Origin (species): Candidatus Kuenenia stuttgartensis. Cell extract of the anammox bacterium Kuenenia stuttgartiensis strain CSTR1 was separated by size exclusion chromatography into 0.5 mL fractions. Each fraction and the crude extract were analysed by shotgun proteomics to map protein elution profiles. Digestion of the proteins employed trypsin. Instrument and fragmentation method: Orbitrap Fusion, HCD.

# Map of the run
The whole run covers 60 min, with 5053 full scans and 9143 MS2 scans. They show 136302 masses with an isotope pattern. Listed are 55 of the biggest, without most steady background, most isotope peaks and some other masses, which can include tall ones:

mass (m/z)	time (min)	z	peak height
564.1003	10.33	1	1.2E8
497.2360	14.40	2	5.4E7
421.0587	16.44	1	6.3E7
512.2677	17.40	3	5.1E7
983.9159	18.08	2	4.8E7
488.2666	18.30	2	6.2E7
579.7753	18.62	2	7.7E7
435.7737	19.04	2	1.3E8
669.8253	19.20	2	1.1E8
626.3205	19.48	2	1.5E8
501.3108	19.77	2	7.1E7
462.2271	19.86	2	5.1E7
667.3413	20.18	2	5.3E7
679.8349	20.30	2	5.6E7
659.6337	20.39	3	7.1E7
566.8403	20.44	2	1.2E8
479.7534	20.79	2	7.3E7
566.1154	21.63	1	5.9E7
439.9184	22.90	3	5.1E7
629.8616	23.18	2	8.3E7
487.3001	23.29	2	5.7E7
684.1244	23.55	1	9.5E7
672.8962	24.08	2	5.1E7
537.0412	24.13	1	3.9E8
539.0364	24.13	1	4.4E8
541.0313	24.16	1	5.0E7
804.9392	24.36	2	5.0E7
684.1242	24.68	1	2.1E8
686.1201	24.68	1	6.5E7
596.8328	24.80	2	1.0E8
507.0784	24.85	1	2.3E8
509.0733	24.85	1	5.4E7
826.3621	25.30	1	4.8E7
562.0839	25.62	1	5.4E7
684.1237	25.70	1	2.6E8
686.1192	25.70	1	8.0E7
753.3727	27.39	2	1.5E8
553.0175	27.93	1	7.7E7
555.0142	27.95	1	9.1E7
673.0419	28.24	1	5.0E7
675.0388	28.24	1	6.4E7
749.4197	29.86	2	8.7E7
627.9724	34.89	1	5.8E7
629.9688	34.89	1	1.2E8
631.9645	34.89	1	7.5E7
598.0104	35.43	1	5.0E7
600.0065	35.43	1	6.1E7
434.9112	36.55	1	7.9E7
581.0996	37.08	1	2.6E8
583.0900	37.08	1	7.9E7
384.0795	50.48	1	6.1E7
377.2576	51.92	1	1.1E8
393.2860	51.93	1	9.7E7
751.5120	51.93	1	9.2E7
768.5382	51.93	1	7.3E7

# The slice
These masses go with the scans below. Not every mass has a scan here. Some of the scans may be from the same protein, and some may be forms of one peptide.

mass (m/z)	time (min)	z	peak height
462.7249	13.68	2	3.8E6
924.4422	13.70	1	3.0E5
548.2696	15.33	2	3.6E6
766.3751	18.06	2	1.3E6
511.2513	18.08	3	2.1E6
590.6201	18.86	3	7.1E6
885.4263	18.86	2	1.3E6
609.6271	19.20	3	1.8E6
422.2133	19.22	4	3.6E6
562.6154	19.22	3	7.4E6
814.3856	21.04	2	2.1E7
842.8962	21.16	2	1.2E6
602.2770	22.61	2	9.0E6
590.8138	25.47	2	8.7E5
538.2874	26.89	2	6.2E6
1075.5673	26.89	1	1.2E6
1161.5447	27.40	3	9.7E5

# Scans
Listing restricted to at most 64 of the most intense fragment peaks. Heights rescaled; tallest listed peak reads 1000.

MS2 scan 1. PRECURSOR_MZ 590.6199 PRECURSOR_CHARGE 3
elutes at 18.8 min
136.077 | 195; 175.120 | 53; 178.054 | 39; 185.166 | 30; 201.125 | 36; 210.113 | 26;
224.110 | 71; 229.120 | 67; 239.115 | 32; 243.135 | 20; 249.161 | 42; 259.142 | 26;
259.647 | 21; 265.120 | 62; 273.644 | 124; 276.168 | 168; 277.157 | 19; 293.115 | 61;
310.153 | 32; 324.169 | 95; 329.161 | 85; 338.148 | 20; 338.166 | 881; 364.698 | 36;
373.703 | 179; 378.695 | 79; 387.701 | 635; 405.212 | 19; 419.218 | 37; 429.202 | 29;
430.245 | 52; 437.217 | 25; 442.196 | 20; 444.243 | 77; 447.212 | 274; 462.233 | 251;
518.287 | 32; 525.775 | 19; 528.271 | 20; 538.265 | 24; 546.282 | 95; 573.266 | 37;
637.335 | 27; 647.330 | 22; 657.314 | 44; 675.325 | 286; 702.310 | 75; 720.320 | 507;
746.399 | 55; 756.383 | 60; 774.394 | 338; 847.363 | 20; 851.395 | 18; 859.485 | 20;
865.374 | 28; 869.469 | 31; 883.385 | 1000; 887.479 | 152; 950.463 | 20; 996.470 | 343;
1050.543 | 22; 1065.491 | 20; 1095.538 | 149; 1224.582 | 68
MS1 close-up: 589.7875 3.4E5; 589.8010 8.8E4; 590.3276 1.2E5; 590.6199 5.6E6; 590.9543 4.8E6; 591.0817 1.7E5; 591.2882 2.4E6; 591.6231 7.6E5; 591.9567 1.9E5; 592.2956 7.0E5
Peak labels:
* 136.077 = immonium Y
* 175.120 = y1
* 201.125 = int(VE-28)
* 224.110 = b4^2
* 229.120 = int(VE)
* 239.115 = b2
* 249.161 = int(IY-28)
* 259.142 = y2-17
* 265.120 = int(YE-28)
* 273.644 = b5^2
* 276.168 = y2
* 277.157 = int(IY)
* 293.115 = int(YE)
* 310.153 = b3
* 329.161 = b6-18^2
* 338.166 = b6^2
* 378.695 = b7-18^2
* 387.701 = b7^2
* 405.212 = y3
* 419.218 = a4
* 429.202 = b4-18
* 437.217 = int(AHVE)
* 442.196 = y7^2
* 444.243 = b8^2
* 447.212 = b4
* 462.233 = y4
* 518.287 = a5
* 525.775 = b9^2
* 528.271 = b5-18
* 546.282 = b5
* 573.266 = y5-18
* 647.330 = a6
* 657.314 = b6-18
* 675.325 = b6
* 702.310 = y6-18
* 720.320 = y6
* 746.399 = a7
* 756.383 = b7-18
* 774.394 = b7
* 859.485 = a8
* 865.374 = y7-18
* 869.469 = b8-18
* 883.385 = y7
* 887.479 = b8
* 996.470 = y8
* 1050.543 = b9
* 1095.538 = y9
* 1224.582 = y10
First choice: HTAHVEVIYEEGETR
Reliability: 99%

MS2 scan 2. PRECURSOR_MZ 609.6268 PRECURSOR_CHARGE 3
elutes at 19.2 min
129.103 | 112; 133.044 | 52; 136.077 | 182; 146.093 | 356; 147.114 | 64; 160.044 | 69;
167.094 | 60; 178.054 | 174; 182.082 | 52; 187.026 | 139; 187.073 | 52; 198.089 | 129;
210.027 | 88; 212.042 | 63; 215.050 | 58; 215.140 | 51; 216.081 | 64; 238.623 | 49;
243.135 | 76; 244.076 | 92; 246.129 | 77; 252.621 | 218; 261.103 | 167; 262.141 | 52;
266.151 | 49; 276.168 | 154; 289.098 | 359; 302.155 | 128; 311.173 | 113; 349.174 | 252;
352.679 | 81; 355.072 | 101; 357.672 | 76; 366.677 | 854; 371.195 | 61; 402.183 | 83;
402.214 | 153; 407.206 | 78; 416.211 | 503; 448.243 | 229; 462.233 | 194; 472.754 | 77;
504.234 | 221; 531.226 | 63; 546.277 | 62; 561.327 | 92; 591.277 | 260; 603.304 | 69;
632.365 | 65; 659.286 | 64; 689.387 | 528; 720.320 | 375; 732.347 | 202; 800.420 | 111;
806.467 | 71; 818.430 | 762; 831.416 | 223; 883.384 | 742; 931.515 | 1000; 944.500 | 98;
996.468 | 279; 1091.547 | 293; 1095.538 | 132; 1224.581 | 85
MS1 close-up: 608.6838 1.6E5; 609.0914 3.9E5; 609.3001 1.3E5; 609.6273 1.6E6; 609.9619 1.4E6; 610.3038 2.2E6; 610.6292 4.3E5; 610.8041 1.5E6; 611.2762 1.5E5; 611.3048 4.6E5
Peak labels:
* 136.077 = immonium Y
* 187.073 = int(EG)
* 252.621 = b4^2
* 276.168 = y2
* 302.155 = b5^2
* 357.672 = b6-18^2
* 366.677 = b6^2
* 407.206 = b7-18^2
* 416.211 = b7^2
* 462.233 = y4
* 472.754 = b8^2
* 504.234 = b4
* 591.277 = y5
* 603.304 = b5
* 720.320 = y6
* 732.347 = b6
* 831.416 = b7
* 883.384 = y7
* 944.500 = b8
* 996.468 = y8
* 1095.538 = y9
* 1224.581 = y10
First choice: HTAH(cam)VEVIYEEGETR
Reliability: 40%
Close rivals: H(cam)TAHVEVIYEEGETR 25%; (cam)-HTAHVEVIYEEGETR 5%

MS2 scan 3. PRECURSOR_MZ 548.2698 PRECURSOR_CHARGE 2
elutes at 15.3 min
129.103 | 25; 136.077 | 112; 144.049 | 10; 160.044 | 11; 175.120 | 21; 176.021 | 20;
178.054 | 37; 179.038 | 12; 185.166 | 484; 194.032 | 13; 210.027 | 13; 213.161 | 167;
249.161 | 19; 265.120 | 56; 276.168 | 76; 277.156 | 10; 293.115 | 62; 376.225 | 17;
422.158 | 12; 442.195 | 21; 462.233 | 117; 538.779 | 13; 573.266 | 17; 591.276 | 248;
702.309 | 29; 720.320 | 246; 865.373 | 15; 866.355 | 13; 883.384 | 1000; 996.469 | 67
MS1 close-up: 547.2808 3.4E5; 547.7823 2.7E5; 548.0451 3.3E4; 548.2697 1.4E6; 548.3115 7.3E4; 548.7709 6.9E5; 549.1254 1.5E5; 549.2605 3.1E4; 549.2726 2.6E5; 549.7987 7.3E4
Compared with scan 1, the neutral mass is about 674.31 Da lighter. Shared peaks include scan 1's y1, y2, y4, y6, y7, y7^2 and y8. Moved by the same mass: scan 1's b8 to 213.161 (b2 here), b9 to 376.225 (b3 here).
Peak labels:
* 136.077 = immonium Y
* 175.120 = y1
* 185.166 = a2
* 213.161 = b2
* 249.161 = int(IY-28)
* 265.120 = int(YE-28)
* 276.168 = y2
* 277.156 = int(IY)
* 293.115 = int(YE)
* 376.225 = b3
* 422.158 = int(YEE)
* 442.195 = y7^2
* 462.233 = y4
* 573.266 = y5-18
* 591.276 = y5
* 702.309 = y6-18
* 720.320 = y6
* 865.373 = y7-18
* 866.355 = y7-17
* 883.384 = y7
* 996.469 = y8
First choice: VIYEEGETR
Reliability: 99%

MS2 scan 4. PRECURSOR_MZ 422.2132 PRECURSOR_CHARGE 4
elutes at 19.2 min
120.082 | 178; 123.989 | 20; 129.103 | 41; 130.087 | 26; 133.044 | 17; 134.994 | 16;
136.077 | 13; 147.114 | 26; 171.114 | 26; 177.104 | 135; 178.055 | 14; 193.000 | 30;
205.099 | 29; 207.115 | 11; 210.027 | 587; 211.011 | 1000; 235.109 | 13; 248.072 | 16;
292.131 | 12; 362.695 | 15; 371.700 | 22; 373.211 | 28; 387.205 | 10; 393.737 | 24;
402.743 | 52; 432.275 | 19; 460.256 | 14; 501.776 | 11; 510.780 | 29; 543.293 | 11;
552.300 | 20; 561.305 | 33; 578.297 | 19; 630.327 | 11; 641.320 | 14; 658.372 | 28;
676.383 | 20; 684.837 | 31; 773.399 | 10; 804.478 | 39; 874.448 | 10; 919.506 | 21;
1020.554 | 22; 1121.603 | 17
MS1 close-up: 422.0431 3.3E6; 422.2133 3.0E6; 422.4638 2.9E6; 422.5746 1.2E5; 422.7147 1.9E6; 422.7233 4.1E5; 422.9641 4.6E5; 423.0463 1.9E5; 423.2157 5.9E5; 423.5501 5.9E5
Peak labels:
* 120.082 = immonium F
* 129.103 = y1-18
* 130.087 = y1-17
* 133.044 = immonium C(cam)
* 147.114 = y1
* 171.114 = b2
* 292.131 = int(GFS)
* 373.211 = y3
* 387.205 = b4-18
* 393.737 = y6-18^2
* 402.743 = y6^2
* 432.275 = int(FRK)
* 460.256 = y7^2
* 501.776 = y8-18^2
* 510.780 = y8^2
* 552.300 = y9-18^2
* 561.305 = y9^2
* 641.320 = y10^2
* 684.837 = y11^2
* 804.478 = y6
* 919.506 = y7
* 1020.554 = y8
* 1121.603 = y9
First choice: IGFSC(cam)TTDFRKPEK
Reliability: 99%

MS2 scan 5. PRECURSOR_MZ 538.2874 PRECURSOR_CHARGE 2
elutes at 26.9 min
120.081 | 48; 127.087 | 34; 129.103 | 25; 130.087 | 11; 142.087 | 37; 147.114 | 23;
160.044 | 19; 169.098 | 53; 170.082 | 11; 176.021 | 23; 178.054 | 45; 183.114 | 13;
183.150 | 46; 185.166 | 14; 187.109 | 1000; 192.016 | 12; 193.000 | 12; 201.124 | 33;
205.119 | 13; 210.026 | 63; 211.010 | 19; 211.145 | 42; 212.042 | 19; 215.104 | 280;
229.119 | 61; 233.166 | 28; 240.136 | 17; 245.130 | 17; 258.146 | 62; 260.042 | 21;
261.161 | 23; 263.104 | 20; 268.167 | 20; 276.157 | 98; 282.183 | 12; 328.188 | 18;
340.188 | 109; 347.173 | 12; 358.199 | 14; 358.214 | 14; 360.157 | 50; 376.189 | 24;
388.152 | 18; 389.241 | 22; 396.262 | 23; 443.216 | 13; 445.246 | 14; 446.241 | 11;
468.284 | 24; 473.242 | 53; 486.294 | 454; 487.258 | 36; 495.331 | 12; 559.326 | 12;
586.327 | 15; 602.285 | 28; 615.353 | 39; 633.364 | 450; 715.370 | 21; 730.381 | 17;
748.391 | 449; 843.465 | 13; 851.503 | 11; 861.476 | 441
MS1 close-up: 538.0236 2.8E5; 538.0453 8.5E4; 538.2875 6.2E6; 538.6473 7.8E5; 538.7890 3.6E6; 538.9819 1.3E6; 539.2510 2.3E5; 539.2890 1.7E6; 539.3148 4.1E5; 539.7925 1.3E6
Peak labels:
* 120.081 = immonium F
* 129.103 = y1-18
* 130.087 = y1-17
* 147.114 = y1
* 183.150 = int(PI-28)
* 187.109 = a2
* 201.124 = int(ID-28)
* 211.145 = int(PI)
* 215.104 = b2
* 229.119 = int(ID)
* 245.130 = int(FP)
* 258.146 = y2-18
* 263.104 = int(DF)
* 276.157 = y2
* 328.188 = b3
* 340.188 = int(PIE)
* 358.214 = int(FPI)
* 360.157 = int(DFP)
* 376.189 = int(IDF)
* 389.241 = y3
* 443.216 = b4
* 468.284 = y4-18
* 473.242 = int(IDFP)
* 486.294 = y4
* 487.258 = int(FPIE)
* 615.353 = y5-18
* 633.364 = y5
* 730.381 = y6-18
* 748.391 = y6
* 843.465 = y7-18
* 861.476 = y7
First choice: DVIDFPIEK
Reliability: 99%

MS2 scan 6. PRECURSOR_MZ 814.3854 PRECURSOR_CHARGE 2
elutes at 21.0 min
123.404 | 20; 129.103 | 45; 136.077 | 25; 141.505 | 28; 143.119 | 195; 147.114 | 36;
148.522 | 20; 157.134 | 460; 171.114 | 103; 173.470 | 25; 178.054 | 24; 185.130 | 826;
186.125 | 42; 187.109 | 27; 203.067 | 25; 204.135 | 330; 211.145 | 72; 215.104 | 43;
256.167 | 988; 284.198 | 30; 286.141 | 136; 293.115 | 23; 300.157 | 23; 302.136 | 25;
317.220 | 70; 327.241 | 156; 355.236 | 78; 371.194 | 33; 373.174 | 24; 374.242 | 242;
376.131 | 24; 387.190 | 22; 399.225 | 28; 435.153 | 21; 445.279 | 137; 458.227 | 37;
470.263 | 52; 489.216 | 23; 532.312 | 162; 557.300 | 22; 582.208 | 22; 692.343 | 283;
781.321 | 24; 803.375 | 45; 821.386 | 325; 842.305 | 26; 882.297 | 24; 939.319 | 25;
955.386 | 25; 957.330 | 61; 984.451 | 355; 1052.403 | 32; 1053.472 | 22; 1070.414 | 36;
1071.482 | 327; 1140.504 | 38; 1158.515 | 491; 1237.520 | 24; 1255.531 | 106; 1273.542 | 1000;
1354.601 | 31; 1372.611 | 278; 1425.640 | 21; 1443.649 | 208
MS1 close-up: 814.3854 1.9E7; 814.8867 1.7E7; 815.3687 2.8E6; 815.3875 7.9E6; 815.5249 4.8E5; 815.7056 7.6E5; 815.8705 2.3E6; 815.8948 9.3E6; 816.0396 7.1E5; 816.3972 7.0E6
Peak labels:
* 129.103 = y1-18
* 136.077 = immonium Y
* 143.119 = int(AV-28)
* 147.114 = y1
* 157.134 = a2
* 171.114 = int(AV)
* 185.130 = b2
* 186.125 = y2-18
* 187.109 = y2-17
* 203.067 = int(DS)
* 204.135 = y2
* 215.104 = int(VD)
* 256.167 = b3
* 284.198 = int(LAV)
* 286.141 = int(AVD)
* 293.115 = int(YE)
* 302.136 = int(VDS)
* 317.220 = y3
* 327.241 = a4
* 355.236 = b4
* 373.174 = int(AVDS)
* 374.242 = y4
* 376.131 = int(C(cam)SAG)
* 399.225 = int(LAVD)
* 445.279 = y5
* 470.263 = b5
* 532.312 = y6
* 557.300 = b6
* 692.343 = y7
* 803.375 = y8-18
* 821.386 = y8
* 984.451 = y9
* 1053.472 = y10-18
* 1071.482 = y10
* 1140.504 = y11-18
* 1158.515 = y11
* 1255.531 = y12-18
* 1273.542 = y12
* 1354.601 = y13-18
* 1372.611 = y13
* 1425.640 = y14-18
* 1443.649 = y14
First choice: ALAVDSSYEC(cam)SAGIGK
Reliability: 99%

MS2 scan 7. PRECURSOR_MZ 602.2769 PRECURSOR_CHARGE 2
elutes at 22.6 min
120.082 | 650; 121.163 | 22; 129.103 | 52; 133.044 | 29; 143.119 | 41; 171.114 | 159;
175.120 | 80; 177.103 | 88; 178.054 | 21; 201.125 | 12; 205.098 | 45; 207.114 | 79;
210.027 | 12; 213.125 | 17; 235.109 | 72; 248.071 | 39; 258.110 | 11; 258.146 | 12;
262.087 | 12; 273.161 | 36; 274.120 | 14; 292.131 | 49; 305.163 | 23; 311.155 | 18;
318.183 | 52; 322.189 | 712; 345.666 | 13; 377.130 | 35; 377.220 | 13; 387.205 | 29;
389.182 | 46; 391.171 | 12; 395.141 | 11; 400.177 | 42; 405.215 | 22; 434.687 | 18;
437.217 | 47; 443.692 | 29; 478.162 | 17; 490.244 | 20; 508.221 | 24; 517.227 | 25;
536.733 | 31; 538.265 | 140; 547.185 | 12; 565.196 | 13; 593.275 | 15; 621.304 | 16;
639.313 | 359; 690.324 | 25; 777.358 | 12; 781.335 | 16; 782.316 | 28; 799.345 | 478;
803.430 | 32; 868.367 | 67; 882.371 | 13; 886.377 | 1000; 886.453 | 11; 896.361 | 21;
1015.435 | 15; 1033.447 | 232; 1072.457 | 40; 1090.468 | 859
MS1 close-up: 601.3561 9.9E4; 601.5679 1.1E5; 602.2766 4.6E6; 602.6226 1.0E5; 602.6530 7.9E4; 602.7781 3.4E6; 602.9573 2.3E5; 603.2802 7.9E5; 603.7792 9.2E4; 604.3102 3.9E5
Against scan 4, this peptide measures about 482.28 Da lighter. Recurring here: that scan's b2. Moved by the same mass, divided by the ion's charge: that scan's y6 to 322.189 (y2 here), y7 to 437.217 (y3 here), y8 to 538.265 (y4 here), y9 to 639.313 (y5 here), y10^2 to 400.177 (y6^2 here).
Peak labels:
* 120.082 = immonium F
* 133.044 = immonium C(cam)
* 143.119 = a2
* 171.114 = b2
* 175.120 = y1
* 177.103 = int(GF-28)
* 205.098 = int(GF)
* 207.114 = int(FS-28)
* 235.109 = int(FS)
* 248.071 = int(SC(cam))
* 262.087 = int(C(cam)T)
* 274.120 = int(GFS-18)
* 292.131 = int(GFS)
* 305.163 = y2-17
* 311.155 = y5-18^2
* 318.183 = b3
* 322.189 = y2
* 377.130 = int(FSC(cam)-18)
* 377.220 = a4
* 387.205 = b4-18
* 391.171 = y6-18^2
* 395.141 = int(FSC(cam))
* 400.177 = y6^2
* 405.215 = b4
* 434.687 = y7-18^2
* 437.217 = y3
* 443.692 = y7^2
* 478.162 = int(C(cam)TTD)
* 508.221 = y8-18^2
* 517.227 = y8^2
* 536.733 = y9-18^2
* 538.265 = y4
* 593.275 = p-18^2
* 621.304 = y5-18
* 639.313 = y5
* 781.335 = y6-18
* 782.316 = y6-17
* 799.345 = y6
* 868.367 = y7-18
* 882.371 = b8
* 886.377 = y7
* 1015.435 = y8-18
* 1033.447 = y8
* 1072.457 = y9-18
* 1090.468 = y9
First choice: IGFSC(cam)TTDFR
Reliability: 99%

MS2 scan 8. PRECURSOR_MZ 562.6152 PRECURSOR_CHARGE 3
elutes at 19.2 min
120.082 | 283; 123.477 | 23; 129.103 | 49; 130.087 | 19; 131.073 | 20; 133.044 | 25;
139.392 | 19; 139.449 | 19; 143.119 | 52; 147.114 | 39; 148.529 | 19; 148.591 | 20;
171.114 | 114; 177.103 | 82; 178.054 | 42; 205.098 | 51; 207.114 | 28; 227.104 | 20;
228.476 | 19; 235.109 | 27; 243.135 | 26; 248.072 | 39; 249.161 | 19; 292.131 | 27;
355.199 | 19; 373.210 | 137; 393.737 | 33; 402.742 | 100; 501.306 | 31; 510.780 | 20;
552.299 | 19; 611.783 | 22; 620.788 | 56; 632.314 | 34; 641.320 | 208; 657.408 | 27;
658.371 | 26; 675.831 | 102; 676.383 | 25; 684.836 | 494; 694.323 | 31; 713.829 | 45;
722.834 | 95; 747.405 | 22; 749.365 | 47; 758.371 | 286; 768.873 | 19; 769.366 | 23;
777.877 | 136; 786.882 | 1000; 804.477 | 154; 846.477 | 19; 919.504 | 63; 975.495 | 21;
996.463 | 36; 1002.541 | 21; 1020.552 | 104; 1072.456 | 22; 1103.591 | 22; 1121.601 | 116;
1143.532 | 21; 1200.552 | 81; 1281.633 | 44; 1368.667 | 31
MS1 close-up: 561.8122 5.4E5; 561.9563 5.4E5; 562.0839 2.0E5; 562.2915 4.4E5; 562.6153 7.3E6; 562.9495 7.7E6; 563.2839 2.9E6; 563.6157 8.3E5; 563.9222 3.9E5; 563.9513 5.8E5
The same neutral mass as scan 4, at another charge and at about the same time. Shared peaks include that scan's y6, y6^2, y7, y8, y8^2, y9, y10^2 and y11^2.
Peak labels:
* 120.082 = immonium F
* 129.103 = y1-18
* 130.087 = y1-17
* 133.044 = immonium C(cam)
* 143.119 = a2
* 147.114 = y1
* 171.114 = b2
* 177.103 = int(GF-28)
* 205.098 = int(GF)
* 207.114 = int(FS-28)
* 227.104 = int(PE)
* 235.109 = int(FS)
* 248.072 = int(SC(cam))
* 292.131 = int(GFS)
* 355.199 = y3-18
* 373.210 = y3
* 393.737 = y6-18^2
* 402.742 = y6^2
* 501.306 = y4
* 510.780 = y8^2
* 552.299 = y9-18^2
* 632.314 = y10-18^2
* 641.320 = y10^2
* 657.408 = y5
* 675.831 = y11-18^2
* 684.836 = y11^2
* 749.365 = y12-18^2
* 758.371 = y12^2
* 777.877 = y13-18^2
* 786.882 = y13^2
* 804.477 = y6
* 919.504 = y7
* 1002.541 = y8-18
* 1020.552 = y8
* 1103.591 = y9-18
* 1121.601 = y9
* 1281.633 = y10
* 1368.667 = y11
First choice: IGFSC(cam)TTDFRKPEK
Reliability: 99%

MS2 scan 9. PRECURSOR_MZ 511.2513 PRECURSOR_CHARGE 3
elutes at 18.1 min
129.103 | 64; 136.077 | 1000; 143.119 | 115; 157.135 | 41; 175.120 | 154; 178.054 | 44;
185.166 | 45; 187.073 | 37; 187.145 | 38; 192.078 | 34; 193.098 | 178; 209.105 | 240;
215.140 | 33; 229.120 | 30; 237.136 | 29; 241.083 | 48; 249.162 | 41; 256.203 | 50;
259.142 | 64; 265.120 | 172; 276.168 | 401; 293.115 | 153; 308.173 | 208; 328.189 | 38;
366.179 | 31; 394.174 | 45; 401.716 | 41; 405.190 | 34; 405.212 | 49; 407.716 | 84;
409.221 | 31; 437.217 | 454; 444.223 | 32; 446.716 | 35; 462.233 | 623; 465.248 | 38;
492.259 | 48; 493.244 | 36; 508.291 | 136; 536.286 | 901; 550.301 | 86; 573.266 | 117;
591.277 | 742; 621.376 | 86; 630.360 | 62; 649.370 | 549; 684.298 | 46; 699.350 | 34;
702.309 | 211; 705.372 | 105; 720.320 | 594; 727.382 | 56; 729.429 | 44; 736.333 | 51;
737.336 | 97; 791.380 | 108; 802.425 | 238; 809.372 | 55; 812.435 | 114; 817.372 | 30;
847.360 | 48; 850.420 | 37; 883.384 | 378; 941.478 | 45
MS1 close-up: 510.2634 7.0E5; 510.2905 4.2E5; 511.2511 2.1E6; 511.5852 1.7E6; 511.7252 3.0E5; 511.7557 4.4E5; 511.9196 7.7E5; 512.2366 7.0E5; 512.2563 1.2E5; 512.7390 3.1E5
Compared with scan 1, the neutral mass is about 238.11 Da lighter. Shared peaks include scan 1's y1, y2, y3, y4, y6 and y7. Moved by the same mass: scan 1's b4 to 209.105 (b2 here), b5 to 308.173 (b3 here), b6 to 437.217 (b4 here), b7 to 536.286 (b5 here), b8 to 649.370 (b6 here).
Peak labels:
* 136.077 = immonium Y
* 175.120 = y1
* 187.073 = int(EG)
* 209.105 = b2
* 229.120 = int(VE)
* 237.136 = int(HV)
* 259.142 = y2-17
* 265.120 = int(YE-28)
* 276.168 = y2
* 293.115 = int(YE)
* 308.173 = b3
* 328.189 = int(VEV)
* 366.179 = int(HVE)
* 405.212 = y3
* 409.221 = a4
* 437.217 = b4
* 444.223 = y4-18
* 462.233 = y4
* 465.248 = int(HVEV)
* 508.291 = a5
* 536.286 = b5
* 573.266 = y5-18
* 591.277 = y5
* 621.376 = a6
* 649.370 = b6
* 702.309 = y6-18
* 720.320 = y6
* 812.435 = b7
* 883.384 = y7
* 941.478 = b8
First choice: AHVEVIYEEGETR
Reliability: 99%

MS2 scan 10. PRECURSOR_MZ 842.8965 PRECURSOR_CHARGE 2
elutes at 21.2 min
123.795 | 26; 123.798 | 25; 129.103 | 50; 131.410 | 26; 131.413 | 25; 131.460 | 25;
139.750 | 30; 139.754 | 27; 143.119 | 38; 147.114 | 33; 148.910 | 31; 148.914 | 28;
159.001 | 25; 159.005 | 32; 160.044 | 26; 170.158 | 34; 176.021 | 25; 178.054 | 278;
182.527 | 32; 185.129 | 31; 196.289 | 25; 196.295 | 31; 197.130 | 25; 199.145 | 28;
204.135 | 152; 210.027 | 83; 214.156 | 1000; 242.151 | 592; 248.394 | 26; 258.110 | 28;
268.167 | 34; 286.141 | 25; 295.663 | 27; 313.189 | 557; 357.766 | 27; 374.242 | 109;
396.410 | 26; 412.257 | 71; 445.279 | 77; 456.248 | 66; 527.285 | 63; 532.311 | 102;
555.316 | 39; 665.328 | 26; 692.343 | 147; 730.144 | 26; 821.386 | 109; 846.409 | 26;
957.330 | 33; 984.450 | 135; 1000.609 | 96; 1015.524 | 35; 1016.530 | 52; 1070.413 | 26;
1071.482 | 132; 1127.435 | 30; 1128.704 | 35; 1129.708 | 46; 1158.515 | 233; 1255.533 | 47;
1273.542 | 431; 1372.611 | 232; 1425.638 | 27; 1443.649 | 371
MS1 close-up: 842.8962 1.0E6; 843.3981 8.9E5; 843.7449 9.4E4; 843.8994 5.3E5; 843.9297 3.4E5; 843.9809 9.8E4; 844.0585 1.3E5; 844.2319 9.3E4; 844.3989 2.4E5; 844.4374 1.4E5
Compared with scan 6, the neutral mass is about 57.02 Da heavier. Recurring here: that scan's y7, y8, y9, y10, y11, y12, y13 and y14. Shifted by that mass: that scan's b2 to 242.151, b3 to 313.189, b4 to 412.257, b5 to 527.285.
Peak labels:
* 129.103 = y1-18
* 147.114 = y1
* 185.129 = int(LA)
* 204.135 = y2
* 214.156 = a2
* 242.151 = b2
* 286.141 = int(AVD)
* 313.189 = b3
* 374.242 = y4
* 412.257 = b4
* 445.279 = y5
* 527.285 = b5
* 532.311 = y6
* 692.343 = y7
* 821.386 = y8
* 846.409 = b8-18
* 984.450 = y9
* 1071.482 = y10
* 1158.515 = y11
* 1255.533 = y12-18
* 1273.542 = y12
* 1372.611 = y13
* 1425.638 = y14-18
* 1443.649 = y14
First choice: (cam)-ALAVDSSYEC(cam)SAGIGK
Reliability: 60%

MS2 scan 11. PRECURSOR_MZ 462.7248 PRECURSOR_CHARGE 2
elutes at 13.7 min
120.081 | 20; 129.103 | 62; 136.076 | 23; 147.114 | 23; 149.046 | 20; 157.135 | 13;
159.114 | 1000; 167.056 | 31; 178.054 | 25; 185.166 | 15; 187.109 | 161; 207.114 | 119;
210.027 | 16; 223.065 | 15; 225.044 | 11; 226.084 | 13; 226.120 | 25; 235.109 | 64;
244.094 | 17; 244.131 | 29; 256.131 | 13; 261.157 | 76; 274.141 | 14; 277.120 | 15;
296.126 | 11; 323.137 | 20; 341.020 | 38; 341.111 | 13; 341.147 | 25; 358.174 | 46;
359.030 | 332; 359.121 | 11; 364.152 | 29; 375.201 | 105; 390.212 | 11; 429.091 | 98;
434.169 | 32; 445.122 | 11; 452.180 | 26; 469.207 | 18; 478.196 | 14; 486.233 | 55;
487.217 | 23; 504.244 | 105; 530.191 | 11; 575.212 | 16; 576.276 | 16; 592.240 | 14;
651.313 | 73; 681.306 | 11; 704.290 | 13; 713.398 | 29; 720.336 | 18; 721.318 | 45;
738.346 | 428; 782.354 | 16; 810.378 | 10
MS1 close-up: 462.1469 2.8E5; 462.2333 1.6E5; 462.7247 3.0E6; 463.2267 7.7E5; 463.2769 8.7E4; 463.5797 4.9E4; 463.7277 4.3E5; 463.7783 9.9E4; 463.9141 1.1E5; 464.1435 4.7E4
Peak labels:
* 120.081 = immonium F
* 129.103 = y1-18
* 147.114 = y1
* 159.114 = a2
* 187.109 = b2
* 207.114 = int(SF-28)
* 226.084 = int(EN-18)
* 235.109 = int(SF)
* 244.094 = int(EN)
* 244.131 = y2-17
* 256.131 = b3-18
* 261.157 = y2
* 274.141 = b3
* 277.120 = int(FE)
* 358.174 = y3-17
* 364.152 = int(SFE)
* 375.201 = y3
* 478.196 = int(SFEN)
* 486.233 = y4-18
* 487.217 = y4-17
* 504.244 = y4
* 651.313 = y5
* 720.336 = y6-18
* 721.318 = y6-17
* 738.346 = y6
First choice: SVSFENNK
Reliability: 99%

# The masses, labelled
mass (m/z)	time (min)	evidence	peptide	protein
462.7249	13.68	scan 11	SVSFENNK	TldE/PmbA protein, part of proposed TldE/TldD proteolytic complex (Q1Q4D3)
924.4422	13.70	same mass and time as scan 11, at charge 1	SVSFENNK	TldE/PmbA protein, part of proposed TldE/TldD proteolytic complex (Q1Q4D3)
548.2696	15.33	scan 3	VIYEEGETR	TldE/PmbA protein, part of proposed TldE/TldD proteolytic complex (Q1Q4D3)
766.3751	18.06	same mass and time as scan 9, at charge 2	AHVEVIYEEGETR	TldE/PmbA protein, part of proposed TldE/TldD proteolytic complex (Q1Q4D3)
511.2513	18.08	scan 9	AHVEVIYEEGETR	TldE/PmbA protein, part of proposed TldE/TldD proteolytic complex (Q1Q4D3)
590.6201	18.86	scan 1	HTAHVEVIYEEGETR	TldE/PmbA protein, part of proposed TldE/TldD proteolytic complex (Q1Q4D3)
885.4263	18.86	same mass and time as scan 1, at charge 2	HTAHVEVIYEEGETR	TldE/PmbA protein, part of proposed TldE/TldD proteolytic complex (Q1Q4D3)
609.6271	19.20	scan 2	HTAH(cam)VEVIYEEGETR (only a guess)	TldE/PmbA protein, part of proposed TldE/TldD proteolytic complex (Q1Q4D3), if the peptide is right
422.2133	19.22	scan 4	IGFSC(cam)TTDFRKPEK	TldE/PmbA protein, part of proposed TldE/TldD proteolytic complex (Q1Q4D3)
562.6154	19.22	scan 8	IGFSC(cam)TTDFRKPEK	TldE/PmbA protein, part of proposed TldE/TldD proteolytic complex (Q1Q4D3)
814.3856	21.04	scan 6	ALAVDSSYEC(cam)SAGIGK	TldE/PmbA protein, part of proposed TldE/TldD proteolytic complex (Q1Q4D3)
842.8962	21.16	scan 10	(cam)-ALAVDSSYEC(cam)SAGIGK (uncertain)	TldE/PmbA protein, part of proposed TldE/TldD proteolytic complex (Q1Q4D3), if the peptide is right
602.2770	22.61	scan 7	IGFSC(cam)TTDFR	TldE/PmbA protein, part of proposed TldE/TldD proteolytic complex (Q1Q4D3)
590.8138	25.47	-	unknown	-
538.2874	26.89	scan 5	DVIDFPIEK	TldE/PmbA protein, part of proposed TldE/TldD proteolytic complex (Q1Q4D3)
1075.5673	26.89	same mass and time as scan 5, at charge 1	DVIDFPIEK	TldE/PmbA protein, part of proposed TldE/TldD proteolytic complex (Q1Q4D3)
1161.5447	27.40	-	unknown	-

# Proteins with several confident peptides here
- Scans 1, 3, 4, 5, 6, 7, 8, 9 and 11: 8 peptides of TldE/PmbA protein, part of proposed TldE/TldD proteolytic complex (KsCSTR_33570, Q1Q4D3, Kuenenia stuttgartiensis). These scans cover residues 15-37, 59-72, 106-114 and 126-141 of its 437 residues. Scans 2 and 10 may belong here too.